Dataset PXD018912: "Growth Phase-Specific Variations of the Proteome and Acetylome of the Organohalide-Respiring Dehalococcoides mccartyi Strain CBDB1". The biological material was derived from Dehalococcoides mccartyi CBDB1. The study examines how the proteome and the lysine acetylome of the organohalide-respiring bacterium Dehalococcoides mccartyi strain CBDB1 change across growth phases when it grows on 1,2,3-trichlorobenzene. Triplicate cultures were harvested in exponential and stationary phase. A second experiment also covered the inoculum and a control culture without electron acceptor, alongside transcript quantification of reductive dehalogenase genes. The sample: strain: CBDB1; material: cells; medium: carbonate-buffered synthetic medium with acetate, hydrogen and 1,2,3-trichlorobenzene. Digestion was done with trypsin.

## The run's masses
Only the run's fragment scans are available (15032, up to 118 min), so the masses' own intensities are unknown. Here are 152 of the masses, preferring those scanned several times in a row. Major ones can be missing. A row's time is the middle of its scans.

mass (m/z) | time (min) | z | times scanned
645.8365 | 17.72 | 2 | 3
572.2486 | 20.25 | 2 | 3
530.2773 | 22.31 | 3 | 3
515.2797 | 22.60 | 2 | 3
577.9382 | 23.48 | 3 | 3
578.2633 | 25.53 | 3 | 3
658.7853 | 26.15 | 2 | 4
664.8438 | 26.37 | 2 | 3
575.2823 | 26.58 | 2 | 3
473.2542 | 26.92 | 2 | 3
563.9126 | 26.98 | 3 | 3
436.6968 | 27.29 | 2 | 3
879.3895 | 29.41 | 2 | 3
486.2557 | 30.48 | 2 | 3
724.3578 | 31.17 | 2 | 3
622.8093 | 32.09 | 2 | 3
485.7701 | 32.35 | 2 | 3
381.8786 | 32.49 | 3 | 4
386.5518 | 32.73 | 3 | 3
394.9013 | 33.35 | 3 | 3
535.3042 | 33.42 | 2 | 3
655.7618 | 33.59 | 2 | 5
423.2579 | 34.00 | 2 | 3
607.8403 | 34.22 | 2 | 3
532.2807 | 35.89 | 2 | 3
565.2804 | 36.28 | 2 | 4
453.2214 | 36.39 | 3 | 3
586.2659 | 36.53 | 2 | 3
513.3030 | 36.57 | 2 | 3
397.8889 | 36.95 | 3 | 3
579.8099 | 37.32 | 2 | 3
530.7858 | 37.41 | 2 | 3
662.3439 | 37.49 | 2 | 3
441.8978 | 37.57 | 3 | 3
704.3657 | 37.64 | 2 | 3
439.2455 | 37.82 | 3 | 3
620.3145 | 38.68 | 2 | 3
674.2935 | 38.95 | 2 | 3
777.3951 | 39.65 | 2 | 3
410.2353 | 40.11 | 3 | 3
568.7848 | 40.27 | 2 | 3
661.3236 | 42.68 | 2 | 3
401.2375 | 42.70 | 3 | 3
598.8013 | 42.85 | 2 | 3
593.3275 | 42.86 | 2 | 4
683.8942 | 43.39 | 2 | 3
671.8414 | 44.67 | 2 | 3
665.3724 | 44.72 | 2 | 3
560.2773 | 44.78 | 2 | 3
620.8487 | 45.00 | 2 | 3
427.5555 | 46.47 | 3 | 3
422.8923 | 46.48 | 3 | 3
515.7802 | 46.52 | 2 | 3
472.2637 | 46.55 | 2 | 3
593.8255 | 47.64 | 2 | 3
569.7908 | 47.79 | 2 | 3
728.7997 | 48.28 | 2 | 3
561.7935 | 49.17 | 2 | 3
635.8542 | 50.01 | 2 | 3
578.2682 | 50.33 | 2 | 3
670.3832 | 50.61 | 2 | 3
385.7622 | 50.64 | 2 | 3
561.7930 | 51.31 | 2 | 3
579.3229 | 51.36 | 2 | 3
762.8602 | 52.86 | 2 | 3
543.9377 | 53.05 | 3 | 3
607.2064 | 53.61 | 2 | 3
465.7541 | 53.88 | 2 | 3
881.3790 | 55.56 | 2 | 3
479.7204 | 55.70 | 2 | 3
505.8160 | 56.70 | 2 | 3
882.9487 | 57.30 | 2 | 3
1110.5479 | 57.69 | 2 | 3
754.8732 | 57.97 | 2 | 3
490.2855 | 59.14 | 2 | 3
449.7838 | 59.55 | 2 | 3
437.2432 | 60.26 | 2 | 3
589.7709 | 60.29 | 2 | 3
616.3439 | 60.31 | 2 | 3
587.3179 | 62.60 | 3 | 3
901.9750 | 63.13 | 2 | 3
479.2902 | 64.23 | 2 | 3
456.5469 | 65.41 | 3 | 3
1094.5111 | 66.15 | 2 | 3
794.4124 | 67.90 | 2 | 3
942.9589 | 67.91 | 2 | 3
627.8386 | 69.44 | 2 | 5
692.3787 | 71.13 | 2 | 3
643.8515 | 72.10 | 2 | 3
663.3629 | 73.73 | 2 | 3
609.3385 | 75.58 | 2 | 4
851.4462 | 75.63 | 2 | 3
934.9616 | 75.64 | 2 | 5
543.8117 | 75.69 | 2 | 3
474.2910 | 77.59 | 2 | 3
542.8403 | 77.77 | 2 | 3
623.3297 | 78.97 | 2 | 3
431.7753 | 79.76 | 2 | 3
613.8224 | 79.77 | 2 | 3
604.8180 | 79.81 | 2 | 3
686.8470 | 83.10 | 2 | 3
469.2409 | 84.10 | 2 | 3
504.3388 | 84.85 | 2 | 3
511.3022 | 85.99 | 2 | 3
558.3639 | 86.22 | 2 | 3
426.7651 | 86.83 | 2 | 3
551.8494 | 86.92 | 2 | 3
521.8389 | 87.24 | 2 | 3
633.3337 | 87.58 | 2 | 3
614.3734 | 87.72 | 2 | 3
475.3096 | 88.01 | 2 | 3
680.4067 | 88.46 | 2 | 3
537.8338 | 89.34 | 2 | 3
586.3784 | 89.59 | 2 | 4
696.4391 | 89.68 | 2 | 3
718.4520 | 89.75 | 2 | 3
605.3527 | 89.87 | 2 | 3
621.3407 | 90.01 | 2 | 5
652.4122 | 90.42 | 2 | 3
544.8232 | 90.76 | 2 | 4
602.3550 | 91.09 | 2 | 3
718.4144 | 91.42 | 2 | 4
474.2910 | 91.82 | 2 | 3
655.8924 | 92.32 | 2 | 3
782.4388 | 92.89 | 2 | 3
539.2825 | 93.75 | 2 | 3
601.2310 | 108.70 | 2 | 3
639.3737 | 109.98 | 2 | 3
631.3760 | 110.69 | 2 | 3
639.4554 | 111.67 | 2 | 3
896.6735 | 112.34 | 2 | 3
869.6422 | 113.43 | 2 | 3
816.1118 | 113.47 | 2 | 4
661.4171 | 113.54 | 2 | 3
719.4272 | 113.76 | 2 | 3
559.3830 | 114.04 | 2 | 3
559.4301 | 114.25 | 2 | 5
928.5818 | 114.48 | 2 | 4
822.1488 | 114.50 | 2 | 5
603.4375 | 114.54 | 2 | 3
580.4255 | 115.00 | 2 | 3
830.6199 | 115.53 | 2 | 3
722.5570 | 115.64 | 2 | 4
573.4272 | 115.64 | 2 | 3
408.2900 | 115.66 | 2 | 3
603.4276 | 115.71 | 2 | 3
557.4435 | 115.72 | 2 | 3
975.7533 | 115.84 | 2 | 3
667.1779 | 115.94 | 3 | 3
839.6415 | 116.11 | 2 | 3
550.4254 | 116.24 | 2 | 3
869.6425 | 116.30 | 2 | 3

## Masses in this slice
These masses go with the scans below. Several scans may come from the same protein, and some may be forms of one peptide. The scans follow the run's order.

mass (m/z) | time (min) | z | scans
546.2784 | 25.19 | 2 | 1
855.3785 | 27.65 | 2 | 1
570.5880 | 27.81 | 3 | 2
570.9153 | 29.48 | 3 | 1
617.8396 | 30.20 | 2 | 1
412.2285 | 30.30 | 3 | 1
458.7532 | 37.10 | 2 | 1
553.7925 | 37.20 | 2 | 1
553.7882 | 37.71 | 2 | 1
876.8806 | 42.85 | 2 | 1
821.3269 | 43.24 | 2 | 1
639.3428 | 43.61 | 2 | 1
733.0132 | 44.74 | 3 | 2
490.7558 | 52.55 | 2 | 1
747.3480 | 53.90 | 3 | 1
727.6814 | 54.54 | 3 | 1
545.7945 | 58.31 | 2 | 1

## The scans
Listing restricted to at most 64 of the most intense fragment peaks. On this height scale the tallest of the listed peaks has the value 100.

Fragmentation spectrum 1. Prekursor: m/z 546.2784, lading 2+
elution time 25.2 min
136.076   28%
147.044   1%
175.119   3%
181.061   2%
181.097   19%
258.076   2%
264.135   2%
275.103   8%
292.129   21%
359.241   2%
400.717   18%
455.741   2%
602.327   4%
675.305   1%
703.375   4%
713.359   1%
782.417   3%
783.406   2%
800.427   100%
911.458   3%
Candidates:
* YQPTNEAIR (99%)
Protein: Queuine tRNA-ribosyltransferase (tgt, Q3ZWC1)
Fragment assignments:
175.119: y1 +R
359.241: y3 +AI
602.327: y5 +NE
703.375: y6 +T
800.427: y7 +P
400.717: y7^2
292.129: b2 +YQ
782.417: y7-H2O
783.406: y7-NH3
911.458: y8-NH3
455.741: y8-H2O^2
275.103: b2-NH3
264.135: a2
136.076: Imm-Y

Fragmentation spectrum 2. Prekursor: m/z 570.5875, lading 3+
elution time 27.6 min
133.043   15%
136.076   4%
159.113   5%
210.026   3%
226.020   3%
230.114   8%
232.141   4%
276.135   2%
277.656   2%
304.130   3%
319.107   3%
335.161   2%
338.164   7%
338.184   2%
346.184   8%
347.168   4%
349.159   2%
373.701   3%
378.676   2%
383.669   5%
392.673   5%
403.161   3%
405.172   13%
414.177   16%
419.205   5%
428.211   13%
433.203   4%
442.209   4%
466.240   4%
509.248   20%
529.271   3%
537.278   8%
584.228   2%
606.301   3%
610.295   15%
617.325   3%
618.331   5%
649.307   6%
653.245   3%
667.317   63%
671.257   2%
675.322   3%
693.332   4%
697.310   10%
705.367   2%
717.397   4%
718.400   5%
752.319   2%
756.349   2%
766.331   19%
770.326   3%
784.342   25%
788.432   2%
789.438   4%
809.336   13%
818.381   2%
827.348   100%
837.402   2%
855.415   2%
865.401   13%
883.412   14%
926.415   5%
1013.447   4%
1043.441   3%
Candidates:
* LSHQAC(cam)SVC(cam)GTYNGR (99%)
Protein: Large ribosomal subunit protein bL32 (rpmF, Q3ZYG8)
Fragment assignments:
232.141: y2 +GR
346.184: y3 +N
509.248: y4 +Y
610.295: y5 +T
667.317: y6 +G
827.348: y7 +C(cam)
414.177: y7^2
926.415: y8 +V
1013.447: y9 +S
338.184: b3 +LSH
466.240: b4 +Q
537.278: b5 +A
697.310: b6 +C(cam)
349.159: b6^2
784.342: b7 +S
392.673: b7^2
883.412: b8 +V
442.209: b8^2
1043.441: b9 +C(cam)
649.307: y6-H2O
809.336: y7-H2O
405.172: y7-H2O^2
766.331: b7-H2O
383.669: b7-H2O^2
865.401: b8-H2O
433.203: b8-H2O^2
756.349: a7
855.415: a8
319.107: AC(cam)S internal
133.043: Imm-C(cam)
136.076: Imm-Y

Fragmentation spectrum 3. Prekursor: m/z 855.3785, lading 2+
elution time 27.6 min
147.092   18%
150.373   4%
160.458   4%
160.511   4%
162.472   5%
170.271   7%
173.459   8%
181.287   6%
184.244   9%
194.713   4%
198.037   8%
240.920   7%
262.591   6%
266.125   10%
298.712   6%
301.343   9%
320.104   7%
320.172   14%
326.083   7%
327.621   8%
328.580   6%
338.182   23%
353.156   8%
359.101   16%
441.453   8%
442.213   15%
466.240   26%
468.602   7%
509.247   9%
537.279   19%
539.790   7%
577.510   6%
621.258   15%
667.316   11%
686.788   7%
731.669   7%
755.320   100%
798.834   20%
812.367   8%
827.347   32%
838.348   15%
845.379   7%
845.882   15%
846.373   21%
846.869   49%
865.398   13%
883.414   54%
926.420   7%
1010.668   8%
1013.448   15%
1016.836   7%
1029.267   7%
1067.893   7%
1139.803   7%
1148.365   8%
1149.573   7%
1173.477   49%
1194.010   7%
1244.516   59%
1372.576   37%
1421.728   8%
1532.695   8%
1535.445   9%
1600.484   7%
The same neutral mass as scan 2, at another charge and at about the same time. Recurring here: that scan's b5, b8, b8^2, y4, y6, y7, y8 and y9.
Candidates:
* LSHQAC(cam)SVC(cam)GTYNGR (99%)
Protein: Large ribosomal subunit protein bL32 (rpmF, Q3ZYG8)
Fragment assignments:
509.247: y4
667.316: y6 +GT
827.347: y7 +C(cam)
926.420: y8 +V
1013.448: y9 +S
1173.477: y10 +C(cam)
1244.516: y11 +A
1372.576: y12 +Q
686.788: y12^2
755.320: y13^2 +H
798.834: y14^2 +S
338.182: b3 +LSH
466.240: b4 +Q
537.279: b5 +A
883.414: b8 +C(cam)SV
442.213: b8^2
320.172: b3-H2O
865.398: b8-H2O
846.373: precursor-H2O^2
846.869: precursor-NH3^2
266.125: HQ internal
353.156: SHQ internal

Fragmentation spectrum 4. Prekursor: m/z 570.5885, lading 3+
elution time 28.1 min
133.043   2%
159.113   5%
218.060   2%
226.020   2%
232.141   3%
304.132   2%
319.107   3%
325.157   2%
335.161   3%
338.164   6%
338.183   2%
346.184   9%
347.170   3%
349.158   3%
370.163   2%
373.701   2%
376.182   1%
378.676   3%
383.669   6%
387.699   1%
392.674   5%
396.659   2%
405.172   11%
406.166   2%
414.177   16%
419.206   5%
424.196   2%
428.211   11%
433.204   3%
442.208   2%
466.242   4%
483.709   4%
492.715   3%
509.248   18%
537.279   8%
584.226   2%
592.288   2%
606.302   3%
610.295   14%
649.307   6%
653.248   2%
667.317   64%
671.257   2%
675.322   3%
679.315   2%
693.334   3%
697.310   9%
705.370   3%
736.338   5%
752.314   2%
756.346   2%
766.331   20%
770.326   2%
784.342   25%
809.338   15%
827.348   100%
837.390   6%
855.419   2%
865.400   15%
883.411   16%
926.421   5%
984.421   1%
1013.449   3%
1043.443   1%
Same neutral mass as scan 3, in a different charge state and at about the same time. Recurring here: scan 3's b5, b8, b8^2, y4, y6, y7, y8 and y9.
Candidates:
* LSHQAC(cam)SVC(cam)GTYNGR (99%)
Protein: Large ribosomal subunit protein bL32 (rpmF, Q3ZYG8)
Fragment assignments:
232.141: y2 +GR
346.184: y3 +N
509.248: y4 +Y
610.295: y5 +T
667.317: y6 +G
827.348: y7 +C(cam)
414.177: y7^2
926.421: y8 +V
1013.449: y9 +S
338.183: b3 +LSH
466.242: b4 +Q
537.279: b5 +A
697.310: b6 +C(cam)
349.158: b6^2
784.342: b7 +S
392.674: b7^2
883.411: b8 +V
442.208: b8^2
1043.443: b9 +C(cam)
592.288: y5-H2O
649.307: y6-H2O
325.157: y6-H2O^2
809.338: y7-H2O
405.172: y7-H2O^2
766.331: b7-H2O
383.669: b7-H2O^2
865.400: b8-H2O
433.204: b8-H2O^2
756.346: a7
855.419: a8
218.060: C(cam)G internal
319.107: AC(cam)S internal
424.196: SHQA internal
133.043: Imm-C(cam)

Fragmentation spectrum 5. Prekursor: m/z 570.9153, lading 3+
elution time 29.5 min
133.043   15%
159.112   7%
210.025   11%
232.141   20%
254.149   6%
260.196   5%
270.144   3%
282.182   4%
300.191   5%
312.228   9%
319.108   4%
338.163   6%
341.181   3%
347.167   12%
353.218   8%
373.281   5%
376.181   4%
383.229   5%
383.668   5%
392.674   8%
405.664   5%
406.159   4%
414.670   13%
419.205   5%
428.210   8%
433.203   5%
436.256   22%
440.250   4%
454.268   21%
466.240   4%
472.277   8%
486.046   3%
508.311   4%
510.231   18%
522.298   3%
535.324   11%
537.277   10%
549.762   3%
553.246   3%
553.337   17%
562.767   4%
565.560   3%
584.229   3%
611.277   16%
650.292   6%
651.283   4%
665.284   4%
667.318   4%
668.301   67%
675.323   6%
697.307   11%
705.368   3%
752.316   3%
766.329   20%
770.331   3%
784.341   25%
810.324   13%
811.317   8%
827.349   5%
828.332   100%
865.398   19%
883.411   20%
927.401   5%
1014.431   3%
Against scan 4, the neutral mass is about 0.98 Da heavier. Recurring here: scan 4's b4, b5, b6, b7, b7^2, b8 and y2. Shifted by that mass: scan 4's y3 to 347.167, y4 to 510.231, y5 to 611.277, y6 to 668.301, y7 to 828.332.
Candidates:
* LSHQAC(cam)SVC(cam)GTYN(deam)GR (99%)
Protein: Large ribosomal subunit protein bL32 (rpmF, Q3ZYG8)
Fragment assignments:
232.141: y2 +GR
347.167: y3 +N(deam)
510.231: y4 +Y
611.277: y5 +T
668.301: y6 +G
828.332: y7 +C(cam)
414.670: y7^2
927.401: y8 +V
1014.431: y9 +S
466.240: b4
537.277: b5 +A
697.307: b6 +C(cam)
784.341: b7 +S
392.674: b7^2
883.411: b8 +V
650.292: y6-H2O
810.324: y7-H2O
405.664: y7-H2O^2
406.159: y7-NH3^2
766.329: b7-H2O
383.668: b7-H2O^2
865.398: b8-H2O
433.203: b8-H2O^2
319.108: AC(cam)S internal
133.043: Imm-C(cam)

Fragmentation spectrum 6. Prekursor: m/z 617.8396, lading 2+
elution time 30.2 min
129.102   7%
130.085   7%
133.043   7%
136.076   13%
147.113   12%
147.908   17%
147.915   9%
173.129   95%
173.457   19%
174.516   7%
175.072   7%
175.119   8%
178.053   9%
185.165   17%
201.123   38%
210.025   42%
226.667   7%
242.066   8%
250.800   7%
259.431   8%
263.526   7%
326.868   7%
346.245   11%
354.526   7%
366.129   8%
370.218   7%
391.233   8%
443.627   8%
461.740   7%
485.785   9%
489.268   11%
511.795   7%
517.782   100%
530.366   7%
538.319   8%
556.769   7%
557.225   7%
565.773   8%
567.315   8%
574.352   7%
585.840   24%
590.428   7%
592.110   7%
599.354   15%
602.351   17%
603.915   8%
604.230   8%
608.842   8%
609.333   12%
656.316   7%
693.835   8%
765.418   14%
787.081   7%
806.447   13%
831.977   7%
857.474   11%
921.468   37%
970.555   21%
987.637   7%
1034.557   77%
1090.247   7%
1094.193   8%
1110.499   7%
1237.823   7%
Candidates:
* TVIDM(ox)EAIAKK (99%)
Protein: Large ribosomal subunit protein bL32 (rpmF, Q3ZYG8)
Fragment assignments:
147.113: y1 +K
346.245: y3 +AK
530.366: y5 +AI
806.447: y7 +M(ox)E
921.468: y8 +D
1034.557: y9 +I
517.782: y9^2
567.315: y10^2 +V
201.123: b2 +TV
129.102: y1-H2O
130.085: y1-NH3
857.474: y8-CH4SO
970.555: y9-CH4SO
485.785: y9-CH4SO^2
173.129: a2
585.840: precursor-CH4SO^2

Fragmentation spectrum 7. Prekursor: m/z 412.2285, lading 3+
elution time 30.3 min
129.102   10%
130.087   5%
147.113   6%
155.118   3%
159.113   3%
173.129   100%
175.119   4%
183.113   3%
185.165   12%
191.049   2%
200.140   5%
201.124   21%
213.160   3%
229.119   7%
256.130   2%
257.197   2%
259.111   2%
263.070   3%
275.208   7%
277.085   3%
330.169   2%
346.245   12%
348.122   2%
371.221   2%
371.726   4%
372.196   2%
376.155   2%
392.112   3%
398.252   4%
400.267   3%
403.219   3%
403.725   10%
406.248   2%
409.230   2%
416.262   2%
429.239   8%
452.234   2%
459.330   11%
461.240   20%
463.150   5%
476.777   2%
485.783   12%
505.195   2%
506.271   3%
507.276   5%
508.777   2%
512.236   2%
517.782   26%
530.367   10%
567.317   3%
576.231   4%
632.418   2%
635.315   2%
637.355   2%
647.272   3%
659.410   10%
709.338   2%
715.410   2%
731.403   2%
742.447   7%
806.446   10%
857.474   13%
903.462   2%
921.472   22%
Same neutral mass as scan 6, at another charge and at about the same time. The peaks in common include that scan's b2, y1, y3, y5, y7, y8, y9^2 and y10^2.
Candidates:
* TVIDM(ox)EAIAKK (99%)
Protein: Large ribosomal subunit protein bL32 (rpmF, Q3ZYG8)
Fragment assignments:
147.113: y1 +K
275.208: y2 +K
346.245: y3 +A
459.330: y4 +I
530.367: y5 +A
659.410: y6 +E
806.446: y7 +M(ox)
403.725: y7^2
921.472: y8 +D
461.240: y8^2
517.782: y9^2 +I
567.317: y10^2 +V
201.124: b2 +TV
429.239: b4 +ID
129.102: y1-H2O
130.087: y1-NH3
257.197: y2-H2O
742.447: y7-CH4SO
371.726: y7-CH4SO^2
857.474: y8-CH4SO
903.462: y8-H2O
452.234: y8-H2O^2
485.783: y9-CH4SO^2
508.777: y9-H2O^2
183.113: b2-H2O
173.129: a2
185.165: VI-CO internal
200.140: AK internal
213.160: VI internal
229.119: ID internal
263.070: DM(ox) internal
277.085: M(ox)E internal
348.122: M(ox)EA internal
376.155: IDM(ox) internal
392.112: DM(ox)E internal
463.150: DM(ox)EA internal
505.195: IDM(ox)E internal

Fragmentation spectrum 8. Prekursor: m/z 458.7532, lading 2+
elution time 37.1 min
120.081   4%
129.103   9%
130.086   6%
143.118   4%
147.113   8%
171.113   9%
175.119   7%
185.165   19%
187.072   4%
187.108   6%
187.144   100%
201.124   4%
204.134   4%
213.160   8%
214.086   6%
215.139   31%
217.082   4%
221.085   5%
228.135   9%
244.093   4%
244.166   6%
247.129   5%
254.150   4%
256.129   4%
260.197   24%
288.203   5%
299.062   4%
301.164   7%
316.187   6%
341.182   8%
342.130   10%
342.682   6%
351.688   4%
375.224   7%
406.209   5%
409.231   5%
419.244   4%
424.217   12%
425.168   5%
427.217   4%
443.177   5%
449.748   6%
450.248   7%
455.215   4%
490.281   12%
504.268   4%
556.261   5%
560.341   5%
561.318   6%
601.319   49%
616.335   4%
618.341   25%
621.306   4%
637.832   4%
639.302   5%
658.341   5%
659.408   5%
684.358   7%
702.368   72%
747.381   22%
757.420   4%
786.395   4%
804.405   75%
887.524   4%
Candidates:
* TLTPEDLK (99%)
Protein: Queuine tRNA-ribosyltransferase (tgt, Q3ZWC1)
Fragment assignments:
147.113: y1 +K
260.197: y2 +L
375.224: y3 +D
504.268: y4 +E
601.319: y5 +P
301.164: y5^2
702.368: y6 +T
351.688: y6^2
215.139: b2 +TL
316.187: b3 +T
129.103: y1-H2O
130.086: y1-NH3
684.358: y6-H2O
342.682: y6-H2O^2
639.302: b6-H2O
187.144: a2
449.748: precursor-H2O^2
342.130: PED internal
443.177: TPED internal
455.215: PEDL internal
450.248: precursor-H2O^2 13C

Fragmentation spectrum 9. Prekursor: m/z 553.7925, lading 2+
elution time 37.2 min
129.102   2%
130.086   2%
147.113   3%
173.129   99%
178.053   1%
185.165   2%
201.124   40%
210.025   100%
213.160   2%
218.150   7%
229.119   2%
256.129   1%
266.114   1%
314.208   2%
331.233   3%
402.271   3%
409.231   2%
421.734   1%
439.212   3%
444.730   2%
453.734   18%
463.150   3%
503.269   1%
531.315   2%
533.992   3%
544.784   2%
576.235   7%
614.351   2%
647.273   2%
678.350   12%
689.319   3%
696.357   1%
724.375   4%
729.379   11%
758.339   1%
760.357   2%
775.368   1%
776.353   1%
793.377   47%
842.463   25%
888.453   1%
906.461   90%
Relative to scan 7, the neutral mass is about 128.09 Da lighter. Shared peaks include that scan's b2 and y1. Moved by the same mass: scan 7's y3 to 218.150 (y2 here), y4 to 331.233 (y3 here), y5 to 402.271 (y4 here), y6 to 531.315 (y5 here), y7 to 678.350 (y6 here).
Candidates:
* TVIDM(ox)EAIAK (99%)
Protein: Large ribosomal subunit protein bL32 (rpmF, Q3ZYG8)
Fragment assignments:
147.113: y1 +K
218.150: y2 +A
331.233: y3 +I
402.271: y4 +A
531.315: y5 +E
678.350: y6 +M(ox)
793.377: y7 +D
906.461: y8 +I
453.734: y8^2
503.269: y9^2 +V
201.124: b2 +TV
314.208: b3 +I
776.353: b7
129.102: y1-H2O
130.086: y1-NH3
614.351: y6-CH4SO
729.379: y7-CH4SO
775.368: y7-H2O
842.463: y8-CH4SO
888.453: y8-H2O
421.734: y8-CH4SO^2
444.730: y8-H2O^2
758.339: b7-H2O
173.129: a2
544.784: precursor-H2O^2
185.165: VI-CO internal
213.160: VI internal
229.119: ID internal
463.150: DM(ox)EA internal

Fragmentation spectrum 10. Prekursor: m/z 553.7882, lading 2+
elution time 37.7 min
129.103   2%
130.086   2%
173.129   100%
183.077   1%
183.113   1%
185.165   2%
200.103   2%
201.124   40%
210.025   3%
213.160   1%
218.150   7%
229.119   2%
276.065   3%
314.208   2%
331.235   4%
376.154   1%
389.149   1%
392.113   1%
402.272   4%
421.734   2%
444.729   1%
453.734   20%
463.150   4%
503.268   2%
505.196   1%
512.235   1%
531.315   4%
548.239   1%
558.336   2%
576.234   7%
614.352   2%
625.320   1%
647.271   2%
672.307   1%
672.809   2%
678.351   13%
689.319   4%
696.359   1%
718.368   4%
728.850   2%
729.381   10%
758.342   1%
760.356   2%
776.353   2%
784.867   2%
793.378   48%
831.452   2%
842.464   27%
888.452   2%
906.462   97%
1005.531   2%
Same precursor as scan 9. Recurring here: scan 9's y3, y4, y5, y6, y7, y8, y8^2 and y9^2.
Candidates:
* TVIDM(ox)EAIAK (90%)
Protein: Large ribosomal subunit protein bL32 (rpmF, Q3ZYG8)
Fragment assignments:
218.150: y2 +AK
331.235: y3 +I
402.272: y4 +A
531.315: y5 +E
678.351: y6 +M(ox)
793.378: y7 +D
906.462: y8 +I
453.734: y8^2
1005.531: y9 +V
503.268: y9^2
201.124: b2 +TV
314.208: b3 +I
776.353: b7
129.103: y1-H2O
130.086: y1-NH3
614.352: y6-CH4SO
729.381: y7-CH4SO
842.464: y8-CH4SO
888.452: y8-H2O
421.734: y8-CH4SO^2
444.729: y8-H2O^2
183.113: b2-H2O
758.342: b7-H2O
173.129: a2
185.165: VI-CO internal
213.160: VI internal
229.119: ID internal
376.154: IDM(ox) internal
392.113: DM(ox)E internal
463.150: DM(ox)EA internal
505.196: IDM(ox)E internal

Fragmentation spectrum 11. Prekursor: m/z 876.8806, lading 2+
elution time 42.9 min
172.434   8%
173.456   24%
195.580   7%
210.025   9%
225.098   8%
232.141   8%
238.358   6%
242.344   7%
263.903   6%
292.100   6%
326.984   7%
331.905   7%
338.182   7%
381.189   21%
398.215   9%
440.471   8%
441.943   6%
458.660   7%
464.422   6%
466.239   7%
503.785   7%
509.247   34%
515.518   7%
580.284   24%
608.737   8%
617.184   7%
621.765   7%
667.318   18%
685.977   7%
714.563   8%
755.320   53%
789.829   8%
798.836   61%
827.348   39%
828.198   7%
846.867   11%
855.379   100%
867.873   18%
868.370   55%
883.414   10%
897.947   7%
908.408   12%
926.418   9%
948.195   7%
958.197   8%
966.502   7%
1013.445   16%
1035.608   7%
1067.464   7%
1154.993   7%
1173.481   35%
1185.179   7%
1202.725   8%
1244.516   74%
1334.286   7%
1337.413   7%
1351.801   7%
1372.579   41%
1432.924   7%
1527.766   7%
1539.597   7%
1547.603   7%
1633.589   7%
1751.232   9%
Against scan 4, the neutral mass is about 43.00 Da heavier. The peaks in common include that scan's y2, y6 and y9. Moved by the same mass: that scan's b3 to 381.189, b4 to 509.247, b5 to 580.284, b7 to 827.348, b8 to 926.418.
Candidates:
* (carb)-LSHQAC(cam)SVC(cam)GTYNGR (75%)
* something unlisted (25%)
Protein: Large ribosomal subunit protein bL32 (rpmF, Q3ZYG8), if the peptide is right
Fragment assignments:
232.141: y2 +GR
667.318: y6
1013.445: y9 +SVC(cam)
1173.481: y10 +C(cam)
1372.579: y12 +QA
755.320: y13^2 +H
798.836: y14^2 +S
381.189: b3 +(carb)-LSH
509.247: b4 +Q
580.284: b5 +A
827.348: b7 +C(cam)S
926.418: b8 +V
1244.516: b11 +C(cam)GT
789.829: b14^2 +YNG
908.408: b8-H2O
867.873: precursor-H2O^2
868.370: precursor-NH3^2
225.098: SH internal

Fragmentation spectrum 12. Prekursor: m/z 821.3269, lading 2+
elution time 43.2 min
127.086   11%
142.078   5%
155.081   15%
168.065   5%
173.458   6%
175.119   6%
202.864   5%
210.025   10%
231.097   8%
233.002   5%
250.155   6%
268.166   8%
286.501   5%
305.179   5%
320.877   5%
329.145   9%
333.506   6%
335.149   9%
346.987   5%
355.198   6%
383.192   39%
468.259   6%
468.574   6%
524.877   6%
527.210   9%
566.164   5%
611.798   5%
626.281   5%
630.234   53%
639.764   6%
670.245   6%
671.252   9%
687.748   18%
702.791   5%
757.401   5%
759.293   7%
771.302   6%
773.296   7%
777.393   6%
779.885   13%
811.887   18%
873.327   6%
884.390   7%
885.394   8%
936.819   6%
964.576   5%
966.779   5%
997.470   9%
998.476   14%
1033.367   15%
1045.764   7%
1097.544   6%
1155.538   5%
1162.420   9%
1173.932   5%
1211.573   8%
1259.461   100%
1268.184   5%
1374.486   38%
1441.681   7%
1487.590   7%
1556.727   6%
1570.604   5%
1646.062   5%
Candidates:
* GPIDPEC(cam)NC(cam)YTC(cam)R (99%)
Protein: Queuine tRNA-ribosyltransferase (tgt, Q3ZWC1)
Fragment assignments:
175.119: y1 +R
335.149: y2 +C(cam)
759.293: y5 +C(cam)YT
873.327: y6 +N
1033.367: y7 +C(cam)
1259.461: y9 +PE
630.234: y9^2
1374.486: y10 +D
687.748: y10^2
155.081: b2 +GP
268.166: b3 +I
383.192: b4 +D
250.155: b3-H2O
127.086: a2
355.198: a4
Another precursor seems to contribute: QAETGGVLLTGM(ox)GM(ox)DK, 2+, precursor 820.39. Ions: b3 329.145, y7 771.302, y8 884.390, y9 997.470

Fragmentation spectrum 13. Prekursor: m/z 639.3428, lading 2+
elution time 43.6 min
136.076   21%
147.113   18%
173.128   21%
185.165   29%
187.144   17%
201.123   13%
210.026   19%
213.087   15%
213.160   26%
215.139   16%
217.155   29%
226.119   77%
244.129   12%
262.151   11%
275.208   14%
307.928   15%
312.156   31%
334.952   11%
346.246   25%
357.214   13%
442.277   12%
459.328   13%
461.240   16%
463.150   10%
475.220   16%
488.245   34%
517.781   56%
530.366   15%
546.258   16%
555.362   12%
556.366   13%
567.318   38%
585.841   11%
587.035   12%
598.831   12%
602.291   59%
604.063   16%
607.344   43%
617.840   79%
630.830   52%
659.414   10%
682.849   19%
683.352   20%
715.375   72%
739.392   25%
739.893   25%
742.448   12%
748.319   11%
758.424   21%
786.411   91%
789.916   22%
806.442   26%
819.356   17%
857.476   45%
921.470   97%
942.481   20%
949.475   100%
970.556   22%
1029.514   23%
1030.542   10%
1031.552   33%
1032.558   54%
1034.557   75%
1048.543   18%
Against scan 6, this peptide measures about 43.01 Da heavier. Shared peaks include that scan's y1, y3, y5, y7, y8, y9, y9^2 and y10^2. Shifted by that mass: scan 6's b2 to 244.129.
Candidates:
* (carb)-TVIDM(ox)EAIAKK (90%)
Protein: Large ribosomal subunit protein bL32 (rpmF, Q3ZYG8)
Fragment assignments:
147.113: y1 +K
275.208: y2 +K
346.246: y3 +A
459.328: y4 +I
530.366: y5 +A
659.414: y6 +E
806.442: y7 +M(ox)
921.470: y8 +D
461.240: y8^2
1034.557: y9 +I
517.781: y9^2
567.318: y10^2 +V
244.129: b2 +(carb)-TV
357.214: b3 +I
748.319: b6 +DM(ox)E
819.356: b7 +A
742.448: y7-CH4SO
857.476: y8-CH4SO
970.556: y9-CH4SO
226.119: b2-H2O
607.344: precursor-CH4SO^2
630.830: precursor-NH3^2
463.150: DM(ox)EA internal
475.220: VIDM(ox) internal

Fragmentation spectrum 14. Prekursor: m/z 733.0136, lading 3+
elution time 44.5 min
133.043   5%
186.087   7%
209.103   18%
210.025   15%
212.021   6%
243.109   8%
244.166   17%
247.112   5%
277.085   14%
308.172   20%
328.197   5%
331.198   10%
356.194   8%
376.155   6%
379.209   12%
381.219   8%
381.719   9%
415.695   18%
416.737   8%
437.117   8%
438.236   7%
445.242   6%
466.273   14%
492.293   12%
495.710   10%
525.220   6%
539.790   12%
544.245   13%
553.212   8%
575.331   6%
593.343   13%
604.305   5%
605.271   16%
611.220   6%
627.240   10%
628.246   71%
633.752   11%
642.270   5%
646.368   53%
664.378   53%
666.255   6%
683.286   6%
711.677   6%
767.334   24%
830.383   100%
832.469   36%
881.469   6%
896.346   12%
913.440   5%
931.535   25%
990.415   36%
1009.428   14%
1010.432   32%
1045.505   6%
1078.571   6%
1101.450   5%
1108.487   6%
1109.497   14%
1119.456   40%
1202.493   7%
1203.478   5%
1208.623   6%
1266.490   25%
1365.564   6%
Candidates:
* AHVALTAPAVM(ox)EC(cam)PQC(cam)NSPK (99%)
Protein: Large ribosomal subunit protein bL32 (rpmF, Q3ZYG8)
Fragment assignments:
244.166: y2 +PK
331.198: y3 +S
445.242: y4 +N
605.271: y5 +C(cam)
830.383: y7 +PQ
415.695: y7^2
990.415: y8 +C(cam)
495.710: y8^2
1119.456: y9 +E
1266.490: y10 +M(ox)
633.752: y10^2
1365.564: y11 +V
683.286: y11^2
767.334: y13^2 +PA
209.103: b2 +AH
308.172: b3 +V
379.209: b4 +A
492.293: b5 +L
593.343: b6 +T
664.378: b7 +A
381.219: b8^2 +P
832.469: b9 +A
416.737: b9^2
931.535: b10 +V
466.273: b10^2
1078.571: b11 +M(ox)
539.790: b11^2
604.305: b12^2 +E
1101.450: y9-H2O
1202.493: y10-CH4SO
575.331: b6-H2O
646.368: b7-H2O
711.677: precursor-CH4SO^3
247.112: VM(ox) internal
277.085: M(ox)E internal
376.155: VM(ox)E internal
437.117: M(ox)EC(cam) internal
544.245: PAVM(ox)E internal
133.043: Imm-C(cam)
Another precursor seems to contribute: GQGLVLETDM(ox)GDGR, 2+, precursor 732.34. Ions: b2 186.087, b3 243.109, b4 356.194, y6 666.255, y8 896.346, y9 1009.428, y10 1108.487

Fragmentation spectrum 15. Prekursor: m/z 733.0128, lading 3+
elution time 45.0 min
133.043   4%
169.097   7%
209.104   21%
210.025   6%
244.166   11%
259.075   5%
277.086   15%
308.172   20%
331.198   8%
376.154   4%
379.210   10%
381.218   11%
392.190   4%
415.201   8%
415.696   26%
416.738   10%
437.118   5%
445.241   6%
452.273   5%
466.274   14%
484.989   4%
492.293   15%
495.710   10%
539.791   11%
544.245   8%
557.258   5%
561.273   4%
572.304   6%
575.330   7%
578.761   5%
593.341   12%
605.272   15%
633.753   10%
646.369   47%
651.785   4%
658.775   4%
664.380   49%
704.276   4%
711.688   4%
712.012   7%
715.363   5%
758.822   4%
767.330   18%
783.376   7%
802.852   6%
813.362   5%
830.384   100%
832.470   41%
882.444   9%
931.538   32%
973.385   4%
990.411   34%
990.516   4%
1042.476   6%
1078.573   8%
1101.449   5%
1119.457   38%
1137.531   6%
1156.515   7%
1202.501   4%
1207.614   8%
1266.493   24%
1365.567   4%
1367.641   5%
Same precursor as scan 14. The peaks in common include that scan's y7^2, y8, y8^2, y9, y10, y10^2, y11 and y13^2.
Candidates:
* AHVALTAPAVM(ox)EC(cam)PQC(cam)NSPK (99%)
Protein: Large ribosomal subunit protein bL32 (rpmF, Q3ZYG8)
Fragment assignments:
244.166: y2 +PK
331.198: y3 +S
445.241: y4 +N
605.272: y5 +C(cam)
830.384: y7 +PQ
415.696: y7^2
990.411: y8 +C(cam)
495.710: y8^2
1119.457: y9 +E
1266.493: y10 +M(ox)
633.753: y10^2
1365.567: y11 +V
767.330: y13^2 +PA
802.852: y14^2 +A
209.104: b2 +AH
308.172: b3 +V
379.210: b4 +A
492.293: b5 +L
593.341: b6 +T
664.380: b7 +A
381.218: b8^2 +P
832.470: b9 +A
416.738: b9^2
931.538: b10 +V
466.274: b10^2
1078.573: b11 +M(ox)
539.791: b11^2
1207.614: b12 +E
1367.641: b13 +C(cam)
813.362: y7-NH3
973.385: y8-NH3
1101.449: y9-H2O
1202.501: y10-CH4SO
758.822: y13-NH3^2
575.330: b6-H2O
646.369: b7-H2O
169.097: AP internal
259.075: M(ox)E-H2O internal
277.086: M(ox)E internal
376.154: VM(ox)E internal
415.201: PAVM(ox) internal
437.118: M(ox)EC(cam) internal
544.245: PAVM(ox)E internal
704.276: PAVM(ox)EC(cam) internal
133.043: Imm-C(cam)

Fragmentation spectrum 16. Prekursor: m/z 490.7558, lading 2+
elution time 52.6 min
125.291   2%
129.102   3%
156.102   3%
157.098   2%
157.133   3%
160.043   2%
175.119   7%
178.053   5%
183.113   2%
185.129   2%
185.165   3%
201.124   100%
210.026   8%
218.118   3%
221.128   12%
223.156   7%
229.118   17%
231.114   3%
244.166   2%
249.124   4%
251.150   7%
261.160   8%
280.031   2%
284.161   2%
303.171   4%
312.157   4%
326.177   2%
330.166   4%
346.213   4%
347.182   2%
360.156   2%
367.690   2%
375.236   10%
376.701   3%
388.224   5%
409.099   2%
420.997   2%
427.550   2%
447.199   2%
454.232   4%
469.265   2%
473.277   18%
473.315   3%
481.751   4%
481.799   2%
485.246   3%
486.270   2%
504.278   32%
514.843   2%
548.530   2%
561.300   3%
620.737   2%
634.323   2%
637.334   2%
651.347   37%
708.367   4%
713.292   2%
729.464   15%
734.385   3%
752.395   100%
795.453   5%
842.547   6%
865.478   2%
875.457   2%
Candidates:
* DITFETVR (99%)
Protein: Queuine tRNA-ribosyltransferase (tgt, Q3ZWC1)
Fragment assignments:
175.119: y1 +R
375.236: y3 +TV
504.278: y4 +E
651.347: y5 +F
326.177: y5^2
752.395: y6 +T
376.701: y6^2
865.478: y7 +I
229.118: b2 +DI
330.166: b3 +T
486.270: y4-H2O
634.323: y5-NH3
734.385: y6-H2O
312.157: b3-H2O
201.124: a2
481.751: precursor-H2O^2
221.128: TF-CO internal
231.114: TF-H2O internal
249.124: TF internal

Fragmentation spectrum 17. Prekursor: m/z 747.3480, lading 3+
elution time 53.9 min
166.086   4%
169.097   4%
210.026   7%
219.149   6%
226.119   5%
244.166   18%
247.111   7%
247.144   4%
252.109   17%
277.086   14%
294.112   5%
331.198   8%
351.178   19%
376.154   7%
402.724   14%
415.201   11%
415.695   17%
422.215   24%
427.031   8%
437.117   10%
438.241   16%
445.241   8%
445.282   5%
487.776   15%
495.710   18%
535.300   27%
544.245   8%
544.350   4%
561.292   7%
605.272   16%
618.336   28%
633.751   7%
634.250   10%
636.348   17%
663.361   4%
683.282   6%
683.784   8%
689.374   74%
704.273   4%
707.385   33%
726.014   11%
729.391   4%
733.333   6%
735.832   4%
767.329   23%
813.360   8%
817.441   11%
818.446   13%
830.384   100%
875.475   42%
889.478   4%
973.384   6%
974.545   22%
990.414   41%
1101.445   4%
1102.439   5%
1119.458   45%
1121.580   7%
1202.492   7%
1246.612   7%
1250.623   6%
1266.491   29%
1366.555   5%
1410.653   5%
Relative to scan 14, this peptide measures about 43.00 Da heavier. Recurring here: that scan's y7^2, y8, y8^2, y9, y10, y10^2, y11^2 and y13^2. Shifted by that mass: scan 14's b2 to 252.109, b3 to 351.178, b4 to 422.215, b5 to 535.300, b6 to 636.348.
Candidates:
* (carb)-AHVALTAPAVM(ox)EC(cam)PQC(cam)NSPK (50%)
* something unlisted (50%)
Protein: Large ribosomal subunit protein bL32 (rpmF, Q3ZYG8), if the peptide is right
Fragment assignments:
244.166: y2 +PK
331.198: y3 +S
445.241: y4 +N
605.272: y5 +C(cam)
733.333: y6 +Q
830.384: y7 +P
415.695: y7^2
990.414: y8 +C(cam)
495.710: y8^2
1119.458: y9 +E
1266.491: y10 +M(ox)
633.751: y10^2
683.282: y11^2 +V
767.329: y13^2 +PA
252.109: b2 +(carb)-AH
351.178: b3 +V
422.215: b4 +A
535.300: b5 +L
636.348: b6 +T
707.385: b7 +A
402.724: b8^2 +P
875.475: b9 +A
438.241: b9^2
974.545: b10 +V
487.776: b10^2
1121.580: b11 +M(ox)
561.292: b11^2
1250.623: b12 +E
1410.653: b13 +C(cam)
813.360: y7-NH3
973.384: y8-NH3
1101.445: y9-H2O
1102.439: y9-NH3
1202.492: y10-CH4SO
618.336: b6-H2O
689.374: b7-H2O
726.014: precursor-CH4SO^3
169.097: AP internal
226.119: PQ internal
247.111: VM(ox) internal
277.086: M(ox)E internal
376.154: VM(ox)E internal
415.201: PAVM(ox) internal
437.117: M(ox)EC(cam) internal
544.245: PAVM(ox)E internal
704.273: PAVM(ox)EC(cam) internal
634.250: y10^2 13C
683.784: y11^2 13C

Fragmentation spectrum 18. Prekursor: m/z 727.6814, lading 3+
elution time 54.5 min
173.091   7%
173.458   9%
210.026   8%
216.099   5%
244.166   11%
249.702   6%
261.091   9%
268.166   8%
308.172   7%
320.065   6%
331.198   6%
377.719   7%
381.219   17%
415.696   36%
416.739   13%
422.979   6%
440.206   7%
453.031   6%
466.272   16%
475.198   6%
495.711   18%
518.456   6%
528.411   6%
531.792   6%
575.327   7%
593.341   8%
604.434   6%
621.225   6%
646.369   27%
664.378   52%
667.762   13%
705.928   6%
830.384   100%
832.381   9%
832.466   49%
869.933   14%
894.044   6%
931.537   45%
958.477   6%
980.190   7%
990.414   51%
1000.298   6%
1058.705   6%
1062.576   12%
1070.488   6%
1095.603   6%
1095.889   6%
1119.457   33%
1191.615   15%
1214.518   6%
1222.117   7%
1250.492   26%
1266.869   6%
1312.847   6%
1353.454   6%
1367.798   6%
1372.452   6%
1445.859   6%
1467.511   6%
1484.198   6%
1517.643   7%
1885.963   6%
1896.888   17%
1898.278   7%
Against scan 15, the neutral mass is about 15.99 Da lighter. Shared peaks include that scan's b10^2, y2, y3, y7, y7^2, y8, y8^2 and y9. Moved by the same mass, divided by the ion's charge: that scan's b11 to 1062.576, b11^2 to 531.792, b12 to 1191.615, y10 to 1250.492.
Candidates:
* AHVALTAPAVMEC(cam)PQC(cam)NSPK (99%)
Protein: Large ribosomal subunit protein bL32 (rpmF, Q3ZYG8)
Fragment assignments:
244.166: y2 +PK
331.198: y3 +S
830.384: y7
415.696: y7^2
990.414: y8 +C(cam)
495.711: y8^2
1119.457: y9 +E
1250.492: y10 +M
1517.643: y13 +PAV
308.172: b3 +AHV
593.341: b6 +ALT
664.378: b7 +A
381.219: b8^2 +P
832.466: b9 +A
416.739: b9^2
931.537: b10 +V
466.272: b10^2
1062.576: b11 +M
531.792: b11^2
1191.615: b12 +E
575.327: b6-H2O
646.369: b7-H2O
173.091: TA internal
261.091: ME internal
268.166: PAV internal

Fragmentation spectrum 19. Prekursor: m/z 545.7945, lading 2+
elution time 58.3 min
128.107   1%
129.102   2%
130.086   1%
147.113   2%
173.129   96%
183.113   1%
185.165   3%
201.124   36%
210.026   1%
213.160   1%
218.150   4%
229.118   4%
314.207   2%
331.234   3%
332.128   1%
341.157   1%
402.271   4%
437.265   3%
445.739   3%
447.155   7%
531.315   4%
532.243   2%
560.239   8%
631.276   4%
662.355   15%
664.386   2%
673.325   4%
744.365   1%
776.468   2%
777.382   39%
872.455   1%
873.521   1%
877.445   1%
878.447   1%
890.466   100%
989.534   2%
Relative to scan 10, this peptide measures about 15.99 Da lighter. The peaks in common include scan 10's b2, b3, y2, y3, y4 and y5. Shifted by that mass, divided by the ion's charge: that scan's y6 to 662.355, y7 to 777.382, y8 to 890.466, y8^2 to 445.739, y9 to 989.534.
Candidates:
* TVIDMEAIAK (99%)
Protein: Large ribosomal subunit protein bL32 (rpmF, Q3ZYG8)
Fragment assignments:
147.113: y1 +K
218.150: y2 +A
331.234: y3 +I
402.271: y4 +A
531.315: y5 +E
662.355: y6 +M
777.382: y7 +D
890.466: y8 +I
445.739: y8^2
989.534: y9 +V
201.124: b2 +TV
314.207: b3 +I
129.102: y1-H2O
130.086: y1-NH3
872.455: y8-H2O
183.113: b2-H2O
173.129: a2
185.165: VI-CO internal
213.160: VI internal
229.118: ID internal
332.128: MEA internal
447.155: DMEA internal

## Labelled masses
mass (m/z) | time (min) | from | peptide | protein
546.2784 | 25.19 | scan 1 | YQPTNEAIR | tgt
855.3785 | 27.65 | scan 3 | LSHQAC(cam)SVC(cam)GTYNGR | rpmF
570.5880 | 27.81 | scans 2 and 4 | LSHQAC(cam)SVC(cam)GTYNGR | rpmF
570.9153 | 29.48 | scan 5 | LSHQAC(cam)SVC(cam)GTYN(deam)GR | rpmF
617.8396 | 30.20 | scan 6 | TVIDM(ox)EAIAKK | rpmF
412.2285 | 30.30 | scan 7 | TVIDM(ox)EAIAKK | rpmF
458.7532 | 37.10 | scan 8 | TLTPEDLK | tgt
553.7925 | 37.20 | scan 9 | TVIDM(ox)EAIAK | rpmF
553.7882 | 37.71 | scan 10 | TVIDM(ox)EAIAK | rpmF
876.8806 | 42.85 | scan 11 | (carb)-LSHQAC(cam)SVC(cam)GTYNGR (uncertain) | rpmF, if the peptide is right
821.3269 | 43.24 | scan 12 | GPIDPEC(cam)NC(cam)YTC(cam)R | tgt
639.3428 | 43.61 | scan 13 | (carb)-TVIDM(ox)EAIAKK | rpmF
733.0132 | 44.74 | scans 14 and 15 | AHVALTAPAVM(ox)EC(cam)PQC(cam)NSPK | rpmF
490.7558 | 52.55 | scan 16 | DITFETVR | tgt
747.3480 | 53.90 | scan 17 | (carb)-AHVALTAPAVM(ox)EC(cam)PQC(cam)NSPK (uncertain) | rpmF, if the peptide is right
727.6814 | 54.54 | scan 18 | AHVALTAPAVMEC(cam)PQC(cam)NSPK | rpmF
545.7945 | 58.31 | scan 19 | TVIDMEAIAK | rpmF

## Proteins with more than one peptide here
- Scans 1, 8, 12 and 16: 4 peptides of Queuine tRNA-ribosyltransferase (tgt, Q3ZWC1). These scans cover residues 44-51, 224-231, 298-310 and 367-375 of its 392 residues.
- Scans 2, 3, 4, 5, 6, 7, 9, 10, 13, 14, 15, 18 and 19: 4 peptides of Large ribosomal subunit protein bL32 (rpmF, Q3ZYG8). These scans cover residues 18-63 of its 72 residues. Scans 11 and 17 may belong here too.